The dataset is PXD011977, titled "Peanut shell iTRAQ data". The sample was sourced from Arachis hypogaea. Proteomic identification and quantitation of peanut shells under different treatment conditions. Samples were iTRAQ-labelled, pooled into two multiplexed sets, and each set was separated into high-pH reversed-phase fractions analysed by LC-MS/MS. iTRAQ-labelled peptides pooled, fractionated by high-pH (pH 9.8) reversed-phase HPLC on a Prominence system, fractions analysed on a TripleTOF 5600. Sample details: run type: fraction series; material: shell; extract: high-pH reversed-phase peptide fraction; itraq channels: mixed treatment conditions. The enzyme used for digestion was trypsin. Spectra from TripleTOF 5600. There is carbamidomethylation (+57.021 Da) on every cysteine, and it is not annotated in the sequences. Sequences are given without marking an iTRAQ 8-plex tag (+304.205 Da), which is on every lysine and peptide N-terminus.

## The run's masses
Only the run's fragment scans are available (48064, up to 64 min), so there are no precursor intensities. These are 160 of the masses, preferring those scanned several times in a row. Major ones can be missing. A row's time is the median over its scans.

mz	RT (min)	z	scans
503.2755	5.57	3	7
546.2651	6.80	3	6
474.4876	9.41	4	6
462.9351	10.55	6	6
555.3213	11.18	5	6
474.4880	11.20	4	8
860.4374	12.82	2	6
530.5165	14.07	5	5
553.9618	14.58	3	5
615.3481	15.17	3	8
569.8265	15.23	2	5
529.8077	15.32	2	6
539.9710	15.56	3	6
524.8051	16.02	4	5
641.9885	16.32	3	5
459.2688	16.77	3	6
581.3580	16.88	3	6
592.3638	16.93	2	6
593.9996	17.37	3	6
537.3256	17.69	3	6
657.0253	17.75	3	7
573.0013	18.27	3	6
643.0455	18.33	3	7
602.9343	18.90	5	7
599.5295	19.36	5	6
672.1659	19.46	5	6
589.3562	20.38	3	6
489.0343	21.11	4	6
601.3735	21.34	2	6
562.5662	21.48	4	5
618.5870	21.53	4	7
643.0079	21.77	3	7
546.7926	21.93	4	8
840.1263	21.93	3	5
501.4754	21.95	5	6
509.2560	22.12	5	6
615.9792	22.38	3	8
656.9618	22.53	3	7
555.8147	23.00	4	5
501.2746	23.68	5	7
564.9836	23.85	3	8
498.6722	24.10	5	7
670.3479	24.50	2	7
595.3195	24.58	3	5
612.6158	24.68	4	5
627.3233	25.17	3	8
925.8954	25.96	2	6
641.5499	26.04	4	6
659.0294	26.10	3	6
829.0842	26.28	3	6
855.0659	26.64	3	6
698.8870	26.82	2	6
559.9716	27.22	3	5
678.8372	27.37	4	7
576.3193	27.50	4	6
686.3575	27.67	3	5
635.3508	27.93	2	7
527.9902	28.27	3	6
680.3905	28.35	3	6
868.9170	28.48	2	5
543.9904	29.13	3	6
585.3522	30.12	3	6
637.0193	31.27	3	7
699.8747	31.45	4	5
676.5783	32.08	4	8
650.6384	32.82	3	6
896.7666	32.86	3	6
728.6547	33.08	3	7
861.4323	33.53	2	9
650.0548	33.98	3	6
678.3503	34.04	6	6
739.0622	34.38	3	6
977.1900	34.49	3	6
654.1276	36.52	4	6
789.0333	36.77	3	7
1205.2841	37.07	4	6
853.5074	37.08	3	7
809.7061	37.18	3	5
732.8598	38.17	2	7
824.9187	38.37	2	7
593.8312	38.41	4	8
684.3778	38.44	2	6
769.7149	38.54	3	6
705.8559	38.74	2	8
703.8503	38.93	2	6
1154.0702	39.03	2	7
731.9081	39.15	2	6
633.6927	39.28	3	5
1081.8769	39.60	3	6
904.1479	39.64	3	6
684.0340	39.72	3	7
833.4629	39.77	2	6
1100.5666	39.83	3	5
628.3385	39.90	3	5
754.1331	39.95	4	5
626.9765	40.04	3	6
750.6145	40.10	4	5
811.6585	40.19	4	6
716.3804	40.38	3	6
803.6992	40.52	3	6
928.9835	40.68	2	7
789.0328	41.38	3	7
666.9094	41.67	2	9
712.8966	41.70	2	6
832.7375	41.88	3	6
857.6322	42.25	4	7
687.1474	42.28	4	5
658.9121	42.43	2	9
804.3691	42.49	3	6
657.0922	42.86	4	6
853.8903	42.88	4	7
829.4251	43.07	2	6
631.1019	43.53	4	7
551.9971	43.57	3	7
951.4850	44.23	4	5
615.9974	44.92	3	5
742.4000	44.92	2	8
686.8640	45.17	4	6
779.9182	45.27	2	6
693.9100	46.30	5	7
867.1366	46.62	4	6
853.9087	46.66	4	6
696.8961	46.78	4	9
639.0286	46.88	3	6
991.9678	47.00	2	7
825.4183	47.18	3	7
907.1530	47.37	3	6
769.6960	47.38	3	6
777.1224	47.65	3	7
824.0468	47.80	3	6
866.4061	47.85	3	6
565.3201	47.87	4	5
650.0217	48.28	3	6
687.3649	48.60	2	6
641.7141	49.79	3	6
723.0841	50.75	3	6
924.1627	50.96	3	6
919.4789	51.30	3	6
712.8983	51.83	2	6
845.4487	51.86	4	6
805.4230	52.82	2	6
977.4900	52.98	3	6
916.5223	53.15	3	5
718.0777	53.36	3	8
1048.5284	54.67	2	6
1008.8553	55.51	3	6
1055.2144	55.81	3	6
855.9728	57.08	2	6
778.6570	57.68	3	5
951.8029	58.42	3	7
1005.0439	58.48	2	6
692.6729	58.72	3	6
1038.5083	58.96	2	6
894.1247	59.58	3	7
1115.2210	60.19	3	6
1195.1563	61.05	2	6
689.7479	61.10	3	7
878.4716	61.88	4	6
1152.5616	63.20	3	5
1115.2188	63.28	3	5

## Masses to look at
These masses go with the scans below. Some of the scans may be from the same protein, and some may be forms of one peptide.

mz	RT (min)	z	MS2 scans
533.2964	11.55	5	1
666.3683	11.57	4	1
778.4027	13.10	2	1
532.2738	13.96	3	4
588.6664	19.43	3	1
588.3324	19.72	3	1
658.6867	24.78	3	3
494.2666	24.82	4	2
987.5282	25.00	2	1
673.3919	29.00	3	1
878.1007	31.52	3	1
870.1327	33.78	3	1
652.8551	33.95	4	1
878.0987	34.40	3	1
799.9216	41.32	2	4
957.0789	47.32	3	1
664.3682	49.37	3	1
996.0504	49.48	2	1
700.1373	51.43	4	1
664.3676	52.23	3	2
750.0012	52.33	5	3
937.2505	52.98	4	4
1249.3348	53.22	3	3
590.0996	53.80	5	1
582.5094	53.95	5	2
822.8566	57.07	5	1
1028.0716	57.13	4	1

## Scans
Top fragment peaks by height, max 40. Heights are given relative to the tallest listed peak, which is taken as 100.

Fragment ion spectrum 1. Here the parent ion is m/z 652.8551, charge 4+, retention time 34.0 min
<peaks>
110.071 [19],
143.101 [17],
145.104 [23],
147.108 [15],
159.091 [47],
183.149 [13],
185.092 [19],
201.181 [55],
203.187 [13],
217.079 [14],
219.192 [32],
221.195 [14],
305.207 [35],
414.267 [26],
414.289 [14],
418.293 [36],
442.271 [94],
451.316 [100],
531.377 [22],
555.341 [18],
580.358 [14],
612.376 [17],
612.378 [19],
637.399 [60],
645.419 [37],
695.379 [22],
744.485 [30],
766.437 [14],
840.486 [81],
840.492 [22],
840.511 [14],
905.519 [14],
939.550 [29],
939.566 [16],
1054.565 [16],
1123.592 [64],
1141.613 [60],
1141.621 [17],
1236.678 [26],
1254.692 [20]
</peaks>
Ion assignments:
- y1, 451.316
- y2, 637.399
- y3, 766.437
- b1, 442.271
- b3, 612.378
- b5, 840.486
- b6, 939.550
- b7, 1054.565
- b8, 1141.613
- b9, 1254.692
- b8-18, 1123.592
- b9-18, 1236.678
- internal SE, 217.079
- Imm-H, 110.071
- Imm-W, 159.091
Proposed peptide: HIGIDVN(+0.98)SIVSEATTEWK [high, 98%]

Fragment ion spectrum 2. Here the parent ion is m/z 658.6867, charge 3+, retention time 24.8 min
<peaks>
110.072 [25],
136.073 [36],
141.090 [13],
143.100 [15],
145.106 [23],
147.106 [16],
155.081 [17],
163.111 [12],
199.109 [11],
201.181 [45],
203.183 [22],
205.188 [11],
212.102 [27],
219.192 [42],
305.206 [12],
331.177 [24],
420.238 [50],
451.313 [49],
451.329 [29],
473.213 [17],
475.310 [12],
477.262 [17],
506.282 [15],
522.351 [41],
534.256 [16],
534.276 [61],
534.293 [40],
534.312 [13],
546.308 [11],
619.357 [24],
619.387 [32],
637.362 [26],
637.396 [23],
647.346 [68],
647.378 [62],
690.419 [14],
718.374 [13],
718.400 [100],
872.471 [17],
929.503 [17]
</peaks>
Ion assignments:
- y1, 451.313
- y2, 522.351
- b1, 420.238
- b2, 477.262
- b3, 534.276
- b4, 647.378
- b5, 718.400
- b7, 872.471
- b8, 929.503
- a3, 506.282
- internal PGG, 212.102
- internal PGGFN, 473.213
Proposed peptide: N(+0.98)GGIAPGGFNFDAK [high, 99%]

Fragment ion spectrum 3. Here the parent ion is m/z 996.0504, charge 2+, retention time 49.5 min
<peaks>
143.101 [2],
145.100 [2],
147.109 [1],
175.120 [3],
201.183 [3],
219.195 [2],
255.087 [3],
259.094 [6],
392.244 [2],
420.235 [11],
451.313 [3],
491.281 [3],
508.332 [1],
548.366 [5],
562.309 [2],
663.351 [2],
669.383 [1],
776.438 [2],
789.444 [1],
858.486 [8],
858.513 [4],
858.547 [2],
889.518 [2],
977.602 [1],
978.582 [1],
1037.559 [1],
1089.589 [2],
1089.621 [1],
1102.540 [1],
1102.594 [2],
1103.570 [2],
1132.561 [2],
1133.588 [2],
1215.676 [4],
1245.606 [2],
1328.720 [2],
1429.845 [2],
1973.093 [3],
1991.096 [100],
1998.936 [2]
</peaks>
Ion assignments:
- y1, 175.120
- y8, 858.513
- y10, 1102.594
- y11, 1215.676
- y12, 1328.720
- b1, 420.235
- b2, 491.281
- b3, 562.309
- b4, 663.351
- b5, 776.438
- b6, 889.518
- b8, 1133.588
- a1, 392.244
Proposed peptide: N(+0.98)AATLIEDGTLAELVR [high, 99%]

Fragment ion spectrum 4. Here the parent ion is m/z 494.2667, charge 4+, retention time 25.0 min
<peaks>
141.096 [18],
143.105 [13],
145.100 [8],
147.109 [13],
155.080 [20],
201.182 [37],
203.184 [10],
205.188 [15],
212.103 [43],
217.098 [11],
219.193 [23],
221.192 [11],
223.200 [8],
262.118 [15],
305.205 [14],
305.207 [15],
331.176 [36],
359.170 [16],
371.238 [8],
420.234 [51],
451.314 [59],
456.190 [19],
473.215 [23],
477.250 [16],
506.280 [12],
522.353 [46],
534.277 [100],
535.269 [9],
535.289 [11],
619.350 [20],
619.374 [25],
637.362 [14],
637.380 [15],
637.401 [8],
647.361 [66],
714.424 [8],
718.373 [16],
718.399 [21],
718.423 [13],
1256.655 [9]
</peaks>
Same neutral mass as scan 2, at another charge and at about the same time. Recurring here: scan 2's b1, b2, b3, b5, y1 and y2.
Ion assignments:
- y1, 451.314
- y2, 522.353
- y3, 637.380
- y9, 1256.655
- b1, 420.234
- b2, 477.250
- b3, 534.277
- b4, 647.361
- b5, 718.399
- y3-18, 619.374
- a3, 506.280
- internal PG, 155.080
- internal PGG, 212.103
- internal FN, 262.118
- internal PGGF, 359.170
- cleaved tag, 305.207
Proposed peptide: N(+0.98)GGIAPGGFNFDAK [high, 99%]

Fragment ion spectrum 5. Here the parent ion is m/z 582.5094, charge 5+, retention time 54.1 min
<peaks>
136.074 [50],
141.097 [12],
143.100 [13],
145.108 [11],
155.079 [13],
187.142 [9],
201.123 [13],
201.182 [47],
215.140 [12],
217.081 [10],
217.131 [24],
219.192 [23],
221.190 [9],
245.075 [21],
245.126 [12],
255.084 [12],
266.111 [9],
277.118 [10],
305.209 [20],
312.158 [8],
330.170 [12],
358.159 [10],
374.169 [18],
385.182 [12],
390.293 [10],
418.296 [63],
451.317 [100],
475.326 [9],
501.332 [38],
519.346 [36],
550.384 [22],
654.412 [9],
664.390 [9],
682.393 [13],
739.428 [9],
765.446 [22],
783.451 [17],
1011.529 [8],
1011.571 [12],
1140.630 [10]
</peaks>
Ion assignments:
- y1, 451.317
- y2, 550.384
- b1, 418.296
- b2, 519.346
- b4, 783.451
- b6, 1011.571
- b2-18, 501.332
- b3-18, 664.390
- b4-18, 765.446
- a3, 654.412
- internal TL-28, 187.142
- internal TV, 201.123
- internal TL, 215.140
- internal DE-28, 217.081
- internal PF-28, 217.131
- internal DE, 245.075
- internal PF, 245.126
- internal FE, 277.118
- internal LDE, 358.159
- internal PFE, 374.169
- Imm-Y, 136.074
- cleaved tag, 305.209
Proposed peptide: LTYTLDEIEGPFEVSSDGTVK [fairly high, 90%]

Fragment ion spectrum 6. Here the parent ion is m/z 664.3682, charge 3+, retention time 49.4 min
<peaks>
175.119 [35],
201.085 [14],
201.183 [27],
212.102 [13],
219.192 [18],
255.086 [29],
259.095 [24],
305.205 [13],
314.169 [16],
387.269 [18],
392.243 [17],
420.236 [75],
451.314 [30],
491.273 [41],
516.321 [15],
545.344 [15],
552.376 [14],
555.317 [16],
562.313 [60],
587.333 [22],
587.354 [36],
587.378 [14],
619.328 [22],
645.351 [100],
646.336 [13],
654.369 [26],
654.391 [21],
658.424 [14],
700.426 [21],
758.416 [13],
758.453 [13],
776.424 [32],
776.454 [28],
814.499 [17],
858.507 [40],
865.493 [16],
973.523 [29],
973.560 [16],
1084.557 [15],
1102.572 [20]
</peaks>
Same neutral mass as scan 3, in a different charge state and at about the same time. Recurring here: scan 3's b1, b2, b3, b5, y1, y8 and y10.
Ion assignments:
- y1, 175.119
- y3, 387.269
- y4, 516.321
- y5, 587.354
- y6, 700.426
- y8, 858.507
- y9, 973.523
- y10, 1102.572
- b1, 420.236
- b2, 491.273
- b3, 562.313
- b5, 776.454
- y10-18, 1084.557
- b4-18, 645.351
- b4-17, 646.336
- a1, 392.243
- internal AE, 201.085
- internal LAE, 314.169
Proposed peptide: N(+0.98)AATLIEDGTLAELVR [high, 99%]

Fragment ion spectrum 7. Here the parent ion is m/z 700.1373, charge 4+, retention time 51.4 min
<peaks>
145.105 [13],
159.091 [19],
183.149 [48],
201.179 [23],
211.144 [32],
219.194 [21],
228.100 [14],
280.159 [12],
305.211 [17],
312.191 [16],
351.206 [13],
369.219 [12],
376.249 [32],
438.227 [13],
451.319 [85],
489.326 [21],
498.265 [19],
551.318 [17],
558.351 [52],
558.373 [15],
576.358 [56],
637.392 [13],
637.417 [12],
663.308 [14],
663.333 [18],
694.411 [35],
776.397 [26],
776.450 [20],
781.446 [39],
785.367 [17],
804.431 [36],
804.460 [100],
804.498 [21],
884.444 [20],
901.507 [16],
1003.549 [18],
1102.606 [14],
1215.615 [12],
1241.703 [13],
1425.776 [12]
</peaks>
Ion assignments:
- y1, 451.319
- y2, 637.392
- y3, 694.411
- y4, 781.446
- y8, 1215.615
- y10, 1425.776
- b1, 376.249
- b2, 489.326
- b3, 576.358
- b5, 804.460
- b6, 901.507
- y12-18^2, 804.431
- y18-18^2, 1102.606
- b3-18, 558.351
- b10-18, 1241.703
- internal PI-28, 183.149
- internal PI, 211.144
- internal PLT, 312.191
- Imm-W, 159.091
- cleaved tag, 305.211
Proposed peptide: ALSPMPISASIPLTGEFSGWK [high, 99%]

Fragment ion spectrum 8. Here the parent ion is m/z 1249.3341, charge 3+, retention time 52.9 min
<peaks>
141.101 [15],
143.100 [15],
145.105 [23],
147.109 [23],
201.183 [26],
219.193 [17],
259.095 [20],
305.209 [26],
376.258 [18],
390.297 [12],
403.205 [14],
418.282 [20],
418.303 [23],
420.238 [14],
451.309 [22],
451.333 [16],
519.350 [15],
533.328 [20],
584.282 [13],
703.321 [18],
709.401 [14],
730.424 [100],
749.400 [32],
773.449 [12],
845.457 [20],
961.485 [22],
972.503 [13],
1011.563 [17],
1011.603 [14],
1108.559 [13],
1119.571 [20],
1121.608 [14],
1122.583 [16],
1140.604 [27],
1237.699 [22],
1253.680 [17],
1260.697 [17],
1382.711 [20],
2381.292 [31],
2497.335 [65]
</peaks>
Relative to scan 5, the neutral mass is about 837.47 Da heavier. Recurring here: that scan's b1, b2 and b6.
Ion assignments:
- y3, 709.401
- y8^2, 773.449
- b1, 418.303
- b2, 519.350
- b6, 1011.563
- b7, 1140.604
- b8, 1253.680
- b9, 1382.711
- b7-18, 1122.583
- a1, 390.297
- cleaved tag, 305.209
Proposed peptide: LTYTLDEIEGPFEVSSDGTVKFEEK [fairly high, 90%]

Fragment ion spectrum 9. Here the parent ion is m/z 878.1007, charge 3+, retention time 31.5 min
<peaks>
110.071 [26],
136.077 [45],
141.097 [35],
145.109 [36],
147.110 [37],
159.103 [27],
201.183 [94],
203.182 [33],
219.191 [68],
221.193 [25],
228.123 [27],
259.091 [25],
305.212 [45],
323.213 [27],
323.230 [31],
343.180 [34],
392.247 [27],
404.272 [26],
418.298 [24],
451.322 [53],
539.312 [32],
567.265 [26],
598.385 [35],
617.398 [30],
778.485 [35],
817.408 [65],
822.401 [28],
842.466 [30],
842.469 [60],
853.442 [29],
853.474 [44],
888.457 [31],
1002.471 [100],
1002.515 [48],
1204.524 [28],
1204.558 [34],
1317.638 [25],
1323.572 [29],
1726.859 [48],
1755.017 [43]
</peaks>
Ion assignments:
- y1, 451.322
- y2, 598.385
- y4, 842.469
- b1, 392.247
- b2, 539.312
- b4, 817.408
- b5, 888.457
- b6, 1002.471
- b8, 1204.558
- b9, 1317.638
- y12-18, 1726.859
- Imm-Y, 136.077
- cleaved tag, 305.212
Proposed peptide: SFYDANMALTEENPM(+15.99)FK [high, 99%]

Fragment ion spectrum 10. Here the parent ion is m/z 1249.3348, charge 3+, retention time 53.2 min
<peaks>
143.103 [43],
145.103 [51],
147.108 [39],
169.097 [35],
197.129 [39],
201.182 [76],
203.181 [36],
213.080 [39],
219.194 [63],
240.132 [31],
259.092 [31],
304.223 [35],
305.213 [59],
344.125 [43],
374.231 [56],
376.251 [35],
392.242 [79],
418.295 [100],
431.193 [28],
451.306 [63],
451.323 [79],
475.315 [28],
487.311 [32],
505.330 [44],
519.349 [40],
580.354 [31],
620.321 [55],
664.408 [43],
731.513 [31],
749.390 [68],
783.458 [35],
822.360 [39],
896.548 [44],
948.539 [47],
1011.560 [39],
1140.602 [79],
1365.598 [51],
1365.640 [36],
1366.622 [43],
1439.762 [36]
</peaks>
The same precursor as scan 8 and at about the same time. Recurring here: that scan's b1, b2, b6 and b7.
Ion assignments:
- y1, 451.323
- y2, 580.354
- b1, 418.295
- b2, 519.349
- b4, 783.458
- b5, 896.548
- b6, 1011.560
- b7, 1140.602
- b10, 1439.762
- b3-18, 664.408
- internal EGPF, 431.193
- cleaved tag, 305.213
Proposed peptide: LTYTLDEIEGPFEVSSDGTVKFEEK [fairly high, 90%]

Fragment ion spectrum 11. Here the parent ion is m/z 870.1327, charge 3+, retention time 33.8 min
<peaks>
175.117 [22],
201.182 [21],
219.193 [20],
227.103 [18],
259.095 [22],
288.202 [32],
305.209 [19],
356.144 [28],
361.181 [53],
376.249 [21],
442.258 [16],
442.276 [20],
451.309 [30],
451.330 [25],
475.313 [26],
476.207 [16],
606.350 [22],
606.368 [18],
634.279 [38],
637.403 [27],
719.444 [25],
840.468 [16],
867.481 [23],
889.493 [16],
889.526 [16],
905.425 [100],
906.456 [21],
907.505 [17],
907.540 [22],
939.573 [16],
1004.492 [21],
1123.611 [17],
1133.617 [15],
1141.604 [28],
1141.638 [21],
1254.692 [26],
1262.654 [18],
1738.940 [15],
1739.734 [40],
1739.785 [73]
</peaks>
The same neutral mass as scan 1, in a different charge state and at about the same time. Recurring here: that scan's b1, b5, b8, b9, y1 and y2.
Ion assignments:
- y1, 451.309
- y2, 637.403
- y4, 867.481
- b1, 442.276
- b5, 840.468
- b6, 939.573
- b8, 1141.604
- b9, 1254.692
- b8-18, 1123.611
- cleaved tag, 305.209
Proposed peptide: HIGIDVN(+0.98)SIVSEATTEWK [medium, 70%]

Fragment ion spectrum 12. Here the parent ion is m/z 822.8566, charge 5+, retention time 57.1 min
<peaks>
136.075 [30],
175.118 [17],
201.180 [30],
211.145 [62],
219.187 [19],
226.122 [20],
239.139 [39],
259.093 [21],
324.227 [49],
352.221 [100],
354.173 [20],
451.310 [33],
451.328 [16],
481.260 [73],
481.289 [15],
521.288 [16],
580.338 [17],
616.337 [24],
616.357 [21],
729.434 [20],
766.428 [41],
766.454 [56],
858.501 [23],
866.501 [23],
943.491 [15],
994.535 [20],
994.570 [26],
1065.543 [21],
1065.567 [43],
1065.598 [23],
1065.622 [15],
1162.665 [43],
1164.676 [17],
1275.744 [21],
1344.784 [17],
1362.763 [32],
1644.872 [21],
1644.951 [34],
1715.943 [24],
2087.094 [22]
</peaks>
Ion assignments:
- y1, 451.310
- y4, 766.454
- y7, 1065.622
- y8, 1164.676
- b4, 1162.665
- b5, 1275.744
- b6, 1362.763
- b9, 1715.943
- b12, 2087.094
- y6-17^2, 481.289
- b6-18, 1344.784
- internal PQQ, 354.173
- Imm-Y, 136.075
Proposed peptide: FKYDISPQQIEELIN(+0.98)GYANLVSLVPSMK [low, 60%]; else FKYDISPQQIEELINGYANLVSLVPSMK at M+1 [very low, 15%]; else FKYDISPQQIEELINGYAN(+0.98)LVSLVPSMK [very low, 10%]
The extra dalton could be deamidation or an isotope peak.

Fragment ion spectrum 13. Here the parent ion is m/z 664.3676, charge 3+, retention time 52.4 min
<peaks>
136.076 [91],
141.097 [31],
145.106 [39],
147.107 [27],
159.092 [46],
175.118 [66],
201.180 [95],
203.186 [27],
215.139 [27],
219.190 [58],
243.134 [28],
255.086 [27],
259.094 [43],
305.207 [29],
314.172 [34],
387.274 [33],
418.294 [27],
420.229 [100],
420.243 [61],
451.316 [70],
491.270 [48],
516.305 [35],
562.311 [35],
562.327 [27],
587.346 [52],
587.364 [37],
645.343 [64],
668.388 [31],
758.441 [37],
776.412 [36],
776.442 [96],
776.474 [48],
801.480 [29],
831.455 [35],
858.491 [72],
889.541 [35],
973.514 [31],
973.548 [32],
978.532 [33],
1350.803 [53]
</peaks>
Same precursor as scan 6, but 3 min later. The peaks in common include scan 6's b1, b2, b3, b5, y1, y3, y5 and y8.
Ion assignments:
- y1, 175.118
- y3, 387.274
- y4, 516.305
- y5, 587.346
- y7, 801.480
- y8, 858.491
- y9, 973.548
- b1, 420.243
- b2, 491.270
- b3, 562.311
- b5, 776.442
- b6, 889.541
- b4-18, 645.343
- b5-18, 758.441
- internal LAE, 314.172
Proposed peptide: N(+0.98)AATLIEDGTLAELVR [high, 99%]

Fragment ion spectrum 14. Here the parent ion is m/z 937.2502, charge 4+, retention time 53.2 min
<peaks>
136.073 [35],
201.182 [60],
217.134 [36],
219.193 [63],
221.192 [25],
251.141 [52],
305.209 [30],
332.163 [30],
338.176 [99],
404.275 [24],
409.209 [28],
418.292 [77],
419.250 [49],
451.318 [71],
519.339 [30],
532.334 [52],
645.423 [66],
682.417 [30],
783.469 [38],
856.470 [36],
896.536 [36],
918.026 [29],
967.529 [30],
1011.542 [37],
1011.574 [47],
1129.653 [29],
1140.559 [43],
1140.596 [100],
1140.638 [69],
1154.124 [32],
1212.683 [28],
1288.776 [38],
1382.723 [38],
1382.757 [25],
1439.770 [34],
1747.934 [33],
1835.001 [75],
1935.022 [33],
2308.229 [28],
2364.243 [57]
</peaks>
Same neutral mass as scan 8, at another charge and at about the same time. Recurring here: that scan's b1, b2, b6, b7 and b9.
Ion assignments:
- y1, 451.318
- y4, 856.470
- y5, 1288.776
- y10, 1747.934
- y11, 1835.001
- y12^2, 967.529
- y15^2, 1154.124
- y16, 2364.243
- b1, 418.292
- b2, 519.339
- b3, 682.417
- b4, 783.469
- b5, 896.536
- b6, 1011.574
- b7, 1140.596
- b9, 1382.723
- b10, 1439.770
- Imm-Y, 136.073
- cleaved tag, 305.209
Proposed peptide: LTYTLDEIEGPFEVSSDGTVKFEEK [high, 99%]

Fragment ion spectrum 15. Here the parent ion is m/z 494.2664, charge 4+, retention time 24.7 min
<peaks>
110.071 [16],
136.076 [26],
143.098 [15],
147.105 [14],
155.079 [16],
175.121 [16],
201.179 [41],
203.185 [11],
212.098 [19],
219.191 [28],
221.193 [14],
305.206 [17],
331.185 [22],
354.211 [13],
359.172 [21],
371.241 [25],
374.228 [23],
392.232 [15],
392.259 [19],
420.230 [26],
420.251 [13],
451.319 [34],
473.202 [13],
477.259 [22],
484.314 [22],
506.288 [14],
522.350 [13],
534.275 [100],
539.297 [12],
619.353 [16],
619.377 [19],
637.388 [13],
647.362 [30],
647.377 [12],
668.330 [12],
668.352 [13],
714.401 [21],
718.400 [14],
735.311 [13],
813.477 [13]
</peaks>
The same precursor as scan 4 and at about the same time. Shared peaks include scan 4's b2, b3, b4, b5, y1, y2 and y3.
Ion assignments:
- y1, 451.319
- y2, 522.350
- y3, 637.388
- b2, 477.259
- b3, 534.275
- b4, 647.362
- b5, 718.400
- y3-18, 619.377
- a3, 506.288
- internal PGGF, 359.172
Proposed peptide: N(+0.98)GGIAPGGFNFDAK [high, 98%]

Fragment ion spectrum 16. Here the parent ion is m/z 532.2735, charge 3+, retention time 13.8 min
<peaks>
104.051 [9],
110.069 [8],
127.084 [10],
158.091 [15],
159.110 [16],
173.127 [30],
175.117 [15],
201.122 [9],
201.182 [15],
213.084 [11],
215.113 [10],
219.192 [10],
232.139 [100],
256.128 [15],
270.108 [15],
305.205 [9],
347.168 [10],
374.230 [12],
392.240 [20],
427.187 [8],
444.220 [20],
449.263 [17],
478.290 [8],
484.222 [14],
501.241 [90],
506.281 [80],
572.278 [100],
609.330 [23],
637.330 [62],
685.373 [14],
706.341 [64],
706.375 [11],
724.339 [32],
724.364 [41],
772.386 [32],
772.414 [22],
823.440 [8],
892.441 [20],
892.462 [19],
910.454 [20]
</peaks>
Ion assignments:
- y1, 175.117
- y2, 232.139
- y3, 347.168
- y4, 444.220
- y5, 501.241
- y6, 572.278
- y7, 685.373
- y8, 772.386
- b1, 392.240
- b2, 449.263
- b3, 506.281
- b4, 637.330
- b5, 724.364
- b6, 823.440
- b7, 910.454
- y1-17, 158.091
- y2-17, 215.113
- y4-17, 427.187
- y5-17, 484.222
- b5-18, 706.341
- b7-18, 892.441
- a3, 478.290
- a4, 609.330
- internal SL-28, 173.127
- internal SL, 201.122
- internal GPD, 270.108
- Imm-M, 104.051
Proposed peptide: SGGMSVSLAGPDGR [high, 99%]

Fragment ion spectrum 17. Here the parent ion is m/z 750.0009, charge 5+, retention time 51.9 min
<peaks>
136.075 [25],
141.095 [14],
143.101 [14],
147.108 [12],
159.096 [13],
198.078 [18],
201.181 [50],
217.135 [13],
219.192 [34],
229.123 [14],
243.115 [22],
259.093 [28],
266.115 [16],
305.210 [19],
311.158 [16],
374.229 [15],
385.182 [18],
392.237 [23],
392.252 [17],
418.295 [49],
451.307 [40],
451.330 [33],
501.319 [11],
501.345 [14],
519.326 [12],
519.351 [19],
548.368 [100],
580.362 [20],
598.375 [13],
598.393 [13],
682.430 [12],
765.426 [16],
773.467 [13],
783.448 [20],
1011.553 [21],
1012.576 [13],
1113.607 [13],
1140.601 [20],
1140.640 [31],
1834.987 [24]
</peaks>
The same neutral mass as scan 14, in a different charge state. The peaks in common include that scan's b1, b2, b6, b7, y1 and y11.
Ion assignments:
- y1, 451.307
- y2, 580.362
- y8^2, 773.467
- y11, 1834.987
- b1, 418.295
- b2, 519.351
- b4, 783.448
- b6, 1011.553
- b7, 1140.601
- b4-18, 765.426
- Imm-Y, 136.075
- cleaved tag, 305.210
Proposed peptide: LTYTLDEIEGPFEVSSDGTVKFEEK [fairly high, 90%]

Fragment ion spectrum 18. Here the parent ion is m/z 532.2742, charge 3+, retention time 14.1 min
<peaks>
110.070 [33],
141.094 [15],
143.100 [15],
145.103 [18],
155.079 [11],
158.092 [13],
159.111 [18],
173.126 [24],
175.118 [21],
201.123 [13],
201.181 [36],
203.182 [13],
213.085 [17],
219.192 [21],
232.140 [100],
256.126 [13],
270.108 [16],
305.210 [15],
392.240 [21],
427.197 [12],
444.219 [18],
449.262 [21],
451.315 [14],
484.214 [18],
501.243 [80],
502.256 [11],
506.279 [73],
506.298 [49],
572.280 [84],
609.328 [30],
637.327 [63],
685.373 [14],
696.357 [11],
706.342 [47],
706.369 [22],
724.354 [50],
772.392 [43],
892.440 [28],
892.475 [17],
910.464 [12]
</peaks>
Same precursor as scan 16 and at about the same time. Recurring here: scan 16's b7, y1, y2, y4, y5, y6, y7 and y8.
Ion assignments:
- y1, 175.118
- y2, 232.140
- y4, 444.219
- y5, 501.243
- y6, 572.280
- y7, 685.373
- y8, 772.392
- b1, 392.240
- b2, 449.262
- b3, 506.279
- b4, 637.327
- b5, 724.354
- b7, 910.464
- y1-17, 158.092
- y4-17, 427.197
- y5-17, 484.214
- b5-18, 706.342
- b7-18, 892.440
- a4, 609.328
- internal SL-28, 173.126
- internal SL, 201.123
- internal PD, 213.085
- internal GPD, 270.108
- cleaved tag, 305.210
Proposed peptide: SGGMSVSLAGPDGR [high, 99%]

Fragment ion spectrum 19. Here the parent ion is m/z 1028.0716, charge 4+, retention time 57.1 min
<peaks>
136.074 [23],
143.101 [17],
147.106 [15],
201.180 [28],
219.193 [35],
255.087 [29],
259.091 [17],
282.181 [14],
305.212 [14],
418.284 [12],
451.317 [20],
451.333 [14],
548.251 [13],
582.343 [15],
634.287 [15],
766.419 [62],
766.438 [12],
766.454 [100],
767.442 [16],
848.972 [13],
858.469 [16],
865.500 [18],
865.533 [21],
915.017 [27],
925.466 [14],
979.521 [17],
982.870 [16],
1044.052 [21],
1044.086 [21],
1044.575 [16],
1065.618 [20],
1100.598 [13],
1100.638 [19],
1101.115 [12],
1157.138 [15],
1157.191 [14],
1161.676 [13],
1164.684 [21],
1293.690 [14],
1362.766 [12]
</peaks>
Ion assignments:
- y1, 451.317
- y2, 582.343
- y4, 766.438
- y5, 865.500
- y7, 1065.618
- y8, 1164.684
- b6, 1362.766
- b9^2, 858.469
- b10^2, 915.017
- b11^2, 979.521
- b12^2, 1044.052
- b13^2, 1100.598
- b14^2, 1157.138
- Imm-Y, 136.074
- cleaved tag, 305.212
Proposed peptide: FKYDISPQQIEELINGYANLVSLVPSMK [fairly high, 90%]

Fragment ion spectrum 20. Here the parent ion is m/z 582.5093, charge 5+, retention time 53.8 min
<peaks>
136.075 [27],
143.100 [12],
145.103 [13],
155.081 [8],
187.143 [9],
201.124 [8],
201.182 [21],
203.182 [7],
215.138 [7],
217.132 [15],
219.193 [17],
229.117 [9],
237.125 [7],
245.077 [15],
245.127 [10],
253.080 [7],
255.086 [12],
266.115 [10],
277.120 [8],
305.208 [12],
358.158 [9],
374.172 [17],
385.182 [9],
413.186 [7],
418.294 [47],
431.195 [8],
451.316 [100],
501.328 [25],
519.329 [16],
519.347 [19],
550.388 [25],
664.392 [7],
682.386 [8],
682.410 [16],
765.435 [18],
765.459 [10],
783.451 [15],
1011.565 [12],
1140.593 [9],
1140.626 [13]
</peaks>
Same precursor as scan 5 and at about the same time. Shared peaks include that scan's b1, b2, b4, b6, y1 and y2.
Ion assignments:
- y1, 451.316
- y2, 550.388
- b1, 418.294
- b2, 519.347
- b3, 682.410
- b4, 783.451
- b6, 1011.565
- b7, 1140.593
- b2-18, 501.328
- b3-18, 664.392
- b4-18, 765.435
- internal GP, 155.081
- internal TL-28, 187.143
- internal TV, 201.124
- internal TL, 215.138
- internal PF-28, 217.132
- internal LD, 229.117
- internal DE, 245.077
- internal PF, 245.127
- internal FE, 277.120
- internal LDE, 358.158
- internal PFE, 374.172
- internal EGPF, 431.195
- Imm-Y, 136.075
Proposed peptide: LTYTLDEIEGPFEVSSDGTVK [fairly high, 90%]

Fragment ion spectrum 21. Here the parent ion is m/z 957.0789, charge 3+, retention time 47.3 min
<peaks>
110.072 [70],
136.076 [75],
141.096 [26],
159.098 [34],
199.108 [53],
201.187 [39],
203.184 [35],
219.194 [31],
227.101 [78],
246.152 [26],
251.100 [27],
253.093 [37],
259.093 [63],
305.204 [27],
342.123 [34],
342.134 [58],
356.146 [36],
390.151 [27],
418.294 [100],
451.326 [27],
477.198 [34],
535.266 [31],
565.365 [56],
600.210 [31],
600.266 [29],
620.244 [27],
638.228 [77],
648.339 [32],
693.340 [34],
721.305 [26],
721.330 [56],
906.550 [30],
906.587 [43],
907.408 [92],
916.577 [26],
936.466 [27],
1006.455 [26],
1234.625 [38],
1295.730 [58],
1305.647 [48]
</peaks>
Ion assignments:
- y5, 638.228
- b2, 535.266
- b4, 721.330
- b5, 907.408
- a4, 693.340
- internal PEE, 356.146
- internal PEEED, 600.210
- Imm-Y, 136.076
Proposed peptide: DDGEWVLDAPEEEDMPVPEDYD [low, 60%]

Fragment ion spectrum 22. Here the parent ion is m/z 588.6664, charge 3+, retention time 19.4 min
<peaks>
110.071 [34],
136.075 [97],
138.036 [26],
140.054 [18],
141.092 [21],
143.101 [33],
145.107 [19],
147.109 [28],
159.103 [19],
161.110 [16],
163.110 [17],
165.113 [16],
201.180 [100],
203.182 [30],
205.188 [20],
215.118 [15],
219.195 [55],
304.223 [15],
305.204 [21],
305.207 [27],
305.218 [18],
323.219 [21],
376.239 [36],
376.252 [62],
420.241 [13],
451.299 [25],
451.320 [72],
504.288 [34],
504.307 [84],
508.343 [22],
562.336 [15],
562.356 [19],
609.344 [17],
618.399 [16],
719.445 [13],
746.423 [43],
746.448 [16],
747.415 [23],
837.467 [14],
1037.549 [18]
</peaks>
Ion assignments:
- y1, 451.320
- b1, 376.252
- b2, 504.307
- b4, 746.423
- b6, 1037.549
- y2-17, 562.356
- y4-17, 837.467
- Imm-Y, 136.075
Proposed peptide: AQLEYQFQK at M+1 [fairly high, 95%]

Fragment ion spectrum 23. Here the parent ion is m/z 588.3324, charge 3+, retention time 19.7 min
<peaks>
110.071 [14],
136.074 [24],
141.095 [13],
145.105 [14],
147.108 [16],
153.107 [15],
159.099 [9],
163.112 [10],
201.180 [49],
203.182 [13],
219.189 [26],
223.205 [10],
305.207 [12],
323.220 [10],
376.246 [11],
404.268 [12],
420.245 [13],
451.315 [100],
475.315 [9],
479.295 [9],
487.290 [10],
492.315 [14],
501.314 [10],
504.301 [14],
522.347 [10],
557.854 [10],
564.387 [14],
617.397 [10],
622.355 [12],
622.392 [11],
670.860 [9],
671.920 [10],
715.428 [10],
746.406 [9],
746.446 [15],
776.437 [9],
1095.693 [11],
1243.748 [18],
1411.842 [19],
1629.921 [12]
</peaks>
Ion assignments:
- y1, 451.315
- b1, 376.246
- b2, 504.301
- b3, 617.397
- b4, 746.446
- b2-17, 487.290
- Imm-Y, 136.074
Proposed peptide: AQLEYQFQK [low, 55%]

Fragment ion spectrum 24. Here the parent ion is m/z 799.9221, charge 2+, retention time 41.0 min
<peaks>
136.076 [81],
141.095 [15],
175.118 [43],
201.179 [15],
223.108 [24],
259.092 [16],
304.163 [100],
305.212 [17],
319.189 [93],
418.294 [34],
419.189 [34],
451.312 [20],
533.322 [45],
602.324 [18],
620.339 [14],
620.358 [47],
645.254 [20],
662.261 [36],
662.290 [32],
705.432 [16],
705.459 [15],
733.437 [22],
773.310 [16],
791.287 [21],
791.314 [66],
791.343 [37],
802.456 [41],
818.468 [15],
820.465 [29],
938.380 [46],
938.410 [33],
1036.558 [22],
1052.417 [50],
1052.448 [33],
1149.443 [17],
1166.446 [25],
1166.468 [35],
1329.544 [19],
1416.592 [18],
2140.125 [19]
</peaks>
Ion assignments: -
Proposed peptide: none found

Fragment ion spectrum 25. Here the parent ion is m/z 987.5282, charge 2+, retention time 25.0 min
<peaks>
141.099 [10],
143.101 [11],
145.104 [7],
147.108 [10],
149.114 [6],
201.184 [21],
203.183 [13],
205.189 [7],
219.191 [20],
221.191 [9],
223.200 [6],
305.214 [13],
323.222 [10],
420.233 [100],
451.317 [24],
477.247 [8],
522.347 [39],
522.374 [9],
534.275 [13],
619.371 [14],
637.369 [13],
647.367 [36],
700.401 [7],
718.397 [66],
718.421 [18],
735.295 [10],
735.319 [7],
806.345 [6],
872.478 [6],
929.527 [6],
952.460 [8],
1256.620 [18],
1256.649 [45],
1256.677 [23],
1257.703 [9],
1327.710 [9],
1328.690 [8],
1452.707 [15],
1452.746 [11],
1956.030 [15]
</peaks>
The same neutral mass as scan 2, in a different charge state and at about the same time. Recurring here: that scan's b1, b3, b4, b5, b7, y1 and y2.
Ion assignments:
- y1, 451.317
- y2, 522.347
- y9, 1256.649
- y10, 1327.710
- b1, 420.233
- b3, 534.275
- b4, 647.367
- b5, 718.397
- b7, 872.478
- b12, 1452.707
- y3-18, 619.371
- b5-18, 700.401
Proposed peptide: N(+0.98)GGIAPGGFNFDAK [high, 99%]

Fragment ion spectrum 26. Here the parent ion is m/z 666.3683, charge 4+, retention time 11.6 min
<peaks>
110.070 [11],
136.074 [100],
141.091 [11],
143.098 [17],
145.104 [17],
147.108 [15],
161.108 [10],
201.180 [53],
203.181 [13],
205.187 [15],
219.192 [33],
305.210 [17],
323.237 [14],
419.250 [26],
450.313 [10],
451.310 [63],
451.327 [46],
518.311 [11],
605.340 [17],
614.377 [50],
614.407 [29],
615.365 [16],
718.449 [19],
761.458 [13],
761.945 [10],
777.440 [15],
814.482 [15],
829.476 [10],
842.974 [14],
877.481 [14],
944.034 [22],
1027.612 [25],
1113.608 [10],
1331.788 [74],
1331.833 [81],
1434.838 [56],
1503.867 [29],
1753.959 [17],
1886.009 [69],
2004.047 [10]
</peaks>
Ion assignments:
- y1, 451.310
- y2, 614.377
- y3, 777.440
- b7, 1434.838
- b9^2, 842.974
- b11, 1886.009
- b8-18, 1503.867
- b10-18, 1753.959
- b10-18^2, 877.481
- Imm-Y, 136.074
- cleaved tag, 305.210
Proposed peptide: KRPLESDSYSNYYK [fairly high, 90%]

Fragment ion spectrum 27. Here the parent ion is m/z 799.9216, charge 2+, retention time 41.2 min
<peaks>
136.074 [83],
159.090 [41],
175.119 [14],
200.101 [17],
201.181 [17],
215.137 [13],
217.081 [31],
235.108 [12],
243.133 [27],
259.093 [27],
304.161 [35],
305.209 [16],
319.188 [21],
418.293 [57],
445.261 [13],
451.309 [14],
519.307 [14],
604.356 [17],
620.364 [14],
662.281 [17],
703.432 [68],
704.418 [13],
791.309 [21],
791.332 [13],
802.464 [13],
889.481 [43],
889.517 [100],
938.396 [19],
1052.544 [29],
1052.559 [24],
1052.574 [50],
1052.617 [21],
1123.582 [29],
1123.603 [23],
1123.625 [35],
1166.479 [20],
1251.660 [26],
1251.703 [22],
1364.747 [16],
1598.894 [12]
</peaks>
Ion assignments:
- b1, 418.293
- b3, 604.356
- b4, 703.432
- b5, 889.517
- b6, 1052.574
- b7, 1123.603
- b8, 1251.660
- b9, 1364.747
- y2-18, 217.081
- internal AQ, 200.101
- internal LE-28, 215.137
- internal YA, 235.108
- internal LE, 243.133
- Imm-Y, 136.074
- Imm-W, 159.090
- cleaved tag, 305.209
Proposed peptide: IQ(+0.98)GVWYAQLES [high, 98%]

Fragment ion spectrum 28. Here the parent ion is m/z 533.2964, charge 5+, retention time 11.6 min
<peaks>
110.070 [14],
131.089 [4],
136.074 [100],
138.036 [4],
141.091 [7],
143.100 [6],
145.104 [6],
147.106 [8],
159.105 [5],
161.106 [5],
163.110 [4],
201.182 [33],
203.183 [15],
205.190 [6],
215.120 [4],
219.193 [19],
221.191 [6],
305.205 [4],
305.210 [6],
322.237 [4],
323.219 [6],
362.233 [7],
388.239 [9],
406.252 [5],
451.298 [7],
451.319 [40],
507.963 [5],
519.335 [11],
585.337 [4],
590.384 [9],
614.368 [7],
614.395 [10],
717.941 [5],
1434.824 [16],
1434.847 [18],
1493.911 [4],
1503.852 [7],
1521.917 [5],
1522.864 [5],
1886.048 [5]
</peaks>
Same neutral mass as scan 26, at another charge and at about the same time. The peaks in common include scan 26's b7, b11 and y1.
Ion assignments:
- y1, 451.319
- b7, 1434.847
- b7^2, 717.941
- b8^3, 507.963
- b11, 1886.048
- b8-18, 1503.852
- Imm-Y, 136.074
Proposed peptide: KRPLESDSYSNYYK [fairly high, 90%]

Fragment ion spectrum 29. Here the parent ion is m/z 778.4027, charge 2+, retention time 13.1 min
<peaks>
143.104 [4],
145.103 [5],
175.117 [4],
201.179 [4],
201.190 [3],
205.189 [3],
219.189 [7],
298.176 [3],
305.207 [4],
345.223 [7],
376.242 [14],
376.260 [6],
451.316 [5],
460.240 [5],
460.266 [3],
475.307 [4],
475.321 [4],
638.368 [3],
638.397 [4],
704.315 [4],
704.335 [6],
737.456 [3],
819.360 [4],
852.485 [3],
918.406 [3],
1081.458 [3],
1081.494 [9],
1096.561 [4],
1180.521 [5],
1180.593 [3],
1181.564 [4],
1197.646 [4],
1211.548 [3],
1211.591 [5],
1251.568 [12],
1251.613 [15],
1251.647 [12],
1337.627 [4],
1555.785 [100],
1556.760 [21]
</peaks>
Ion assignments:
- y1, 175.117
- y3, 345.223
- y6, 704.315
- y7, 819.360
- y8, 918.406
- y9, 1081.494
- b1, 376.260
- b2, 475.321
- b3, 638.397
- b4, 737.456
- b5, 852.485
- b7, 1096.561
- b8, 1211.591
Proposed peptide: AVYVDEDDVAR [high, 99%]

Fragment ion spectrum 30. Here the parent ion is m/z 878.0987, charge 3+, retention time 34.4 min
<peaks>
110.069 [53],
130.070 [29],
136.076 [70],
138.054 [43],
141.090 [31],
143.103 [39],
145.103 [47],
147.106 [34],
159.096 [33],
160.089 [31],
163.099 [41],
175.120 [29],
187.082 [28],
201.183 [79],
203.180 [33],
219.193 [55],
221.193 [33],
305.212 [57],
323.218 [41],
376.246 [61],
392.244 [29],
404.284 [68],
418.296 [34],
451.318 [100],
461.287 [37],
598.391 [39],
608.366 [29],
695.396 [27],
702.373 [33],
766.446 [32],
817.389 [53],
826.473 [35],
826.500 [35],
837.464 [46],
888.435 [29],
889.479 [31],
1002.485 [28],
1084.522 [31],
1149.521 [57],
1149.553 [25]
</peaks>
Same precursor as scan 9, but 3 min later. A modification may sit on another residue here, which would move the fragments between the two sites. The peaks in common include that scan's b1, b4, b6, y1 and y2.
Ion assignments:
- y1, 451.318
- y2, 598.391
- y4, 826.473
- b1, 392.244
- b3, 702.373
- b4, 817.389
- b5, 888.435
- b6, 1002.485
- b7, 1149.521
- Imm-Y, 136.076
- cleaved tag, 305.212
Proposed peptide: SFYDANM(+15.99)ALTEENPMFK [high, 99%]

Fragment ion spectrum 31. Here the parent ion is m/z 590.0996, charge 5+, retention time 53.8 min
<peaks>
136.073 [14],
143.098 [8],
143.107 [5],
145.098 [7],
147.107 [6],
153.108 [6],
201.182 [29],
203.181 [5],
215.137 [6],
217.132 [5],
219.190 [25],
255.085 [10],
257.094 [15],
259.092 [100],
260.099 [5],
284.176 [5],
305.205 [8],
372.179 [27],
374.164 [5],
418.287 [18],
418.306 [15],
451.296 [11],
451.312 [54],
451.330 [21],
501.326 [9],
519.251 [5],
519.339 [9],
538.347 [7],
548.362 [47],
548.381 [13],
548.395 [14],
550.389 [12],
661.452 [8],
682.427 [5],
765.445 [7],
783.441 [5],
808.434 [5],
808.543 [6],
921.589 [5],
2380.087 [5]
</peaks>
Ion assignments: -
Proposed peptide: no reliable match

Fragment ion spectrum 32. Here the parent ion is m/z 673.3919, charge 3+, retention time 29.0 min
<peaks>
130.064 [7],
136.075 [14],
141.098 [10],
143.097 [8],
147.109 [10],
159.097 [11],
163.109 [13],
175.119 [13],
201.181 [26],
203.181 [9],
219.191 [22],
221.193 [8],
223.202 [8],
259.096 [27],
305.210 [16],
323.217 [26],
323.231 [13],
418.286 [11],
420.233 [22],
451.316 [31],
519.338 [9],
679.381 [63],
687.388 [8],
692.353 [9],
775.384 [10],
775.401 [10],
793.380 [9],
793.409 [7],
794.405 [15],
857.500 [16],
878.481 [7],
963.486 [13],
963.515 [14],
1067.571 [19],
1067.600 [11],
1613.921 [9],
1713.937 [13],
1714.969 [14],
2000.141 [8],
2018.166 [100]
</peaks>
Ion assignments:
- y1, 175.119
- y9, 1067.571
- b2, 519.338
- parent, 2018.166
- Imm-Y, 136.075
- cleaved tag, 305.210
Proposed peptide: TLYLRPPENILTQR [low, 60%]

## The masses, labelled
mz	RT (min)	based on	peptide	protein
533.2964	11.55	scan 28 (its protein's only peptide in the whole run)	KRPLESDSYSNYYK	Uncharacterized protein (A0A445DDA8) (rests on one peptide)
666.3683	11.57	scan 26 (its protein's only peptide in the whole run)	KRPLESDSYSNYYK	Uncharacterized protein (A0A445DDA8) (rests on one peptide)
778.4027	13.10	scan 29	AVYVDEDDVAR	NmrA-like domain-containing protein (A0A444WVF7)
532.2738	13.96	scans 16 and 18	SGGMSVSLAGPDGR	AT-hook motif nuclear-localized protein (A0A445D4R5)
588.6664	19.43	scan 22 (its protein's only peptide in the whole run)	AQLEYQFQK at M+1	V-type proton ATPase subunit G (A0A444YNC5) (rests on one peptide)
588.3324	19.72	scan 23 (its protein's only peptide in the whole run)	AQLEYQFQK (uncertain)	V-type proton ATPase subunit G (A0A444YNC5), if the peptide is right (rests on one peptide)
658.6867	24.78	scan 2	N(+0.98)GGIAPGGFNFDAK	Xylose isomerase (A0A445A0D9)
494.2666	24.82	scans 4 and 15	N(+0.98)GGIAPGGFNFDAK	Xylose isomerase (A0A445A0D9)
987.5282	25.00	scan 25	N(+0.98)GGIAPGGFNFDAK	Xylose isomerase (A0A445A0D9)
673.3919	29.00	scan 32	TLYLRPPENILTQR (uncertain)	NmrA-like domain-containing protein (A0A444WVF7), if the peptide is right
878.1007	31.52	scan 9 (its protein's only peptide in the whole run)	SFYDANMALTEENPM(+15.99)FK	Glucose-1-phosphate adenylyltransferase (A0A445E3G2) (rests on one peptide)
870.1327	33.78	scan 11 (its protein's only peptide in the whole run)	HIGIDVN(+0.98)SIVSEATTEWK (uncertain)	Legume lectin domain-containing protein (A0A444XRU7), if the peptide is right (rests on one peptide)
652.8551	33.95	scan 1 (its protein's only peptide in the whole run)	HIGIDVN(+0.98)SIVSEATTEWK	Legume lectin domain-containing protein (A0A444XRU7) (rests on one peptide)
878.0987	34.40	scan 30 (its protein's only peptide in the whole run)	SFYDANM(+15.99)ALTEENPMFK	Glucose-1-phosphate adenylyltransferase (A0A445E3G2) (rests on one peptide)
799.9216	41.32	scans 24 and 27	IQ(+0.98)GVWYAQLES	33 kDa subunit of oxygen evolving system of photosystem II (A0A445C3D7)
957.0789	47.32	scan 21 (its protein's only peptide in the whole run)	DDGEWVLDAPEEEDMPVPEDYD (uncertain)	Phospholipase A1 (A0A445A4R0), if the peptide is right (rests on one peptide)
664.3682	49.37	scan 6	N(+0.98)AATLIEDGTLAELVR	Xylose isomerase (A0A445A0D9)
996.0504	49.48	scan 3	N(+0.98)AATLIEDGTLAELVR	Xylose isomerase (A0A445A0D9)
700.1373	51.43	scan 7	ALSPMPISASIPLTGEFSGWK	AT-hook motif nuclear-localized protein (A0A445D4R5)
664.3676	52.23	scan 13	N(+0.98)AATLIEDGTLAELVR	Xylose isomerase (A0A445A0D9)
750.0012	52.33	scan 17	LTYTLDEIEGPFEVSSDGTVKFEEK	33 kDa subunit of oxygen evolving system of photosystem II (A0A445C3D7)
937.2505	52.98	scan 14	LTYTLDEIEGPFEVSSDGTVKFEEK	33 kDa subunit of oxygen evolving system of photosystem II (A0A445C3D7)
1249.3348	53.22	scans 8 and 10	LTYTLDEIEGPFEVSSDGTVKFEEK	33 kDa subunit of oxygen evolving system of photosystem II (A0A445C3D7)
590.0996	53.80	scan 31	no label	-
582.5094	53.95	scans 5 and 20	LTYTLDEIEGPFEVSSDGTVK	33 kDa subunit of oxygen evolving system of photosystem II (A0A445C3D7)
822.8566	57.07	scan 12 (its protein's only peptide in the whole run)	FKYDISPQQIEELIN(+0.98)GYANLVSLVPSMK (uncertain)	Stress-response A/B barrel domain-containing protein (A0A445AW55) (rests on one peptide)
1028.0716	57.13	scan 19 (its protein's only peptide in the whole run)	FKYDISPQQIEELINGYANLVSLVPSMK	Stress-response A/B barrel domain-containing protein (A0A445AW55) (rests on one peptide)

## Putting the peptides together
- Scans 2, 3, 4, 6, 13, 15 and 25: 2 peptides of Xylose isomerase (Ahy_B03g064806, A0A445A0D9). These scans cover residues 393-406 and 434-449 of its 501 residues.
- Scans 5, 8, 10, 14, 17, 20 and 27: 3 peptides of 33 kDa subunit of oxygen evolving system of photosystem II (Ahy_A07g031238, A0A445C3D7). These scans cover residues 370-394 and 526-536 of its 536 residues.
- Scans 7, 16 and 18: 2 peptides of AT-hook motif nuclear-localized protein (Ahy_A05g023877, A0A445D4R5). These scans cover residues 86-106 and 222-235 of its 363 residues.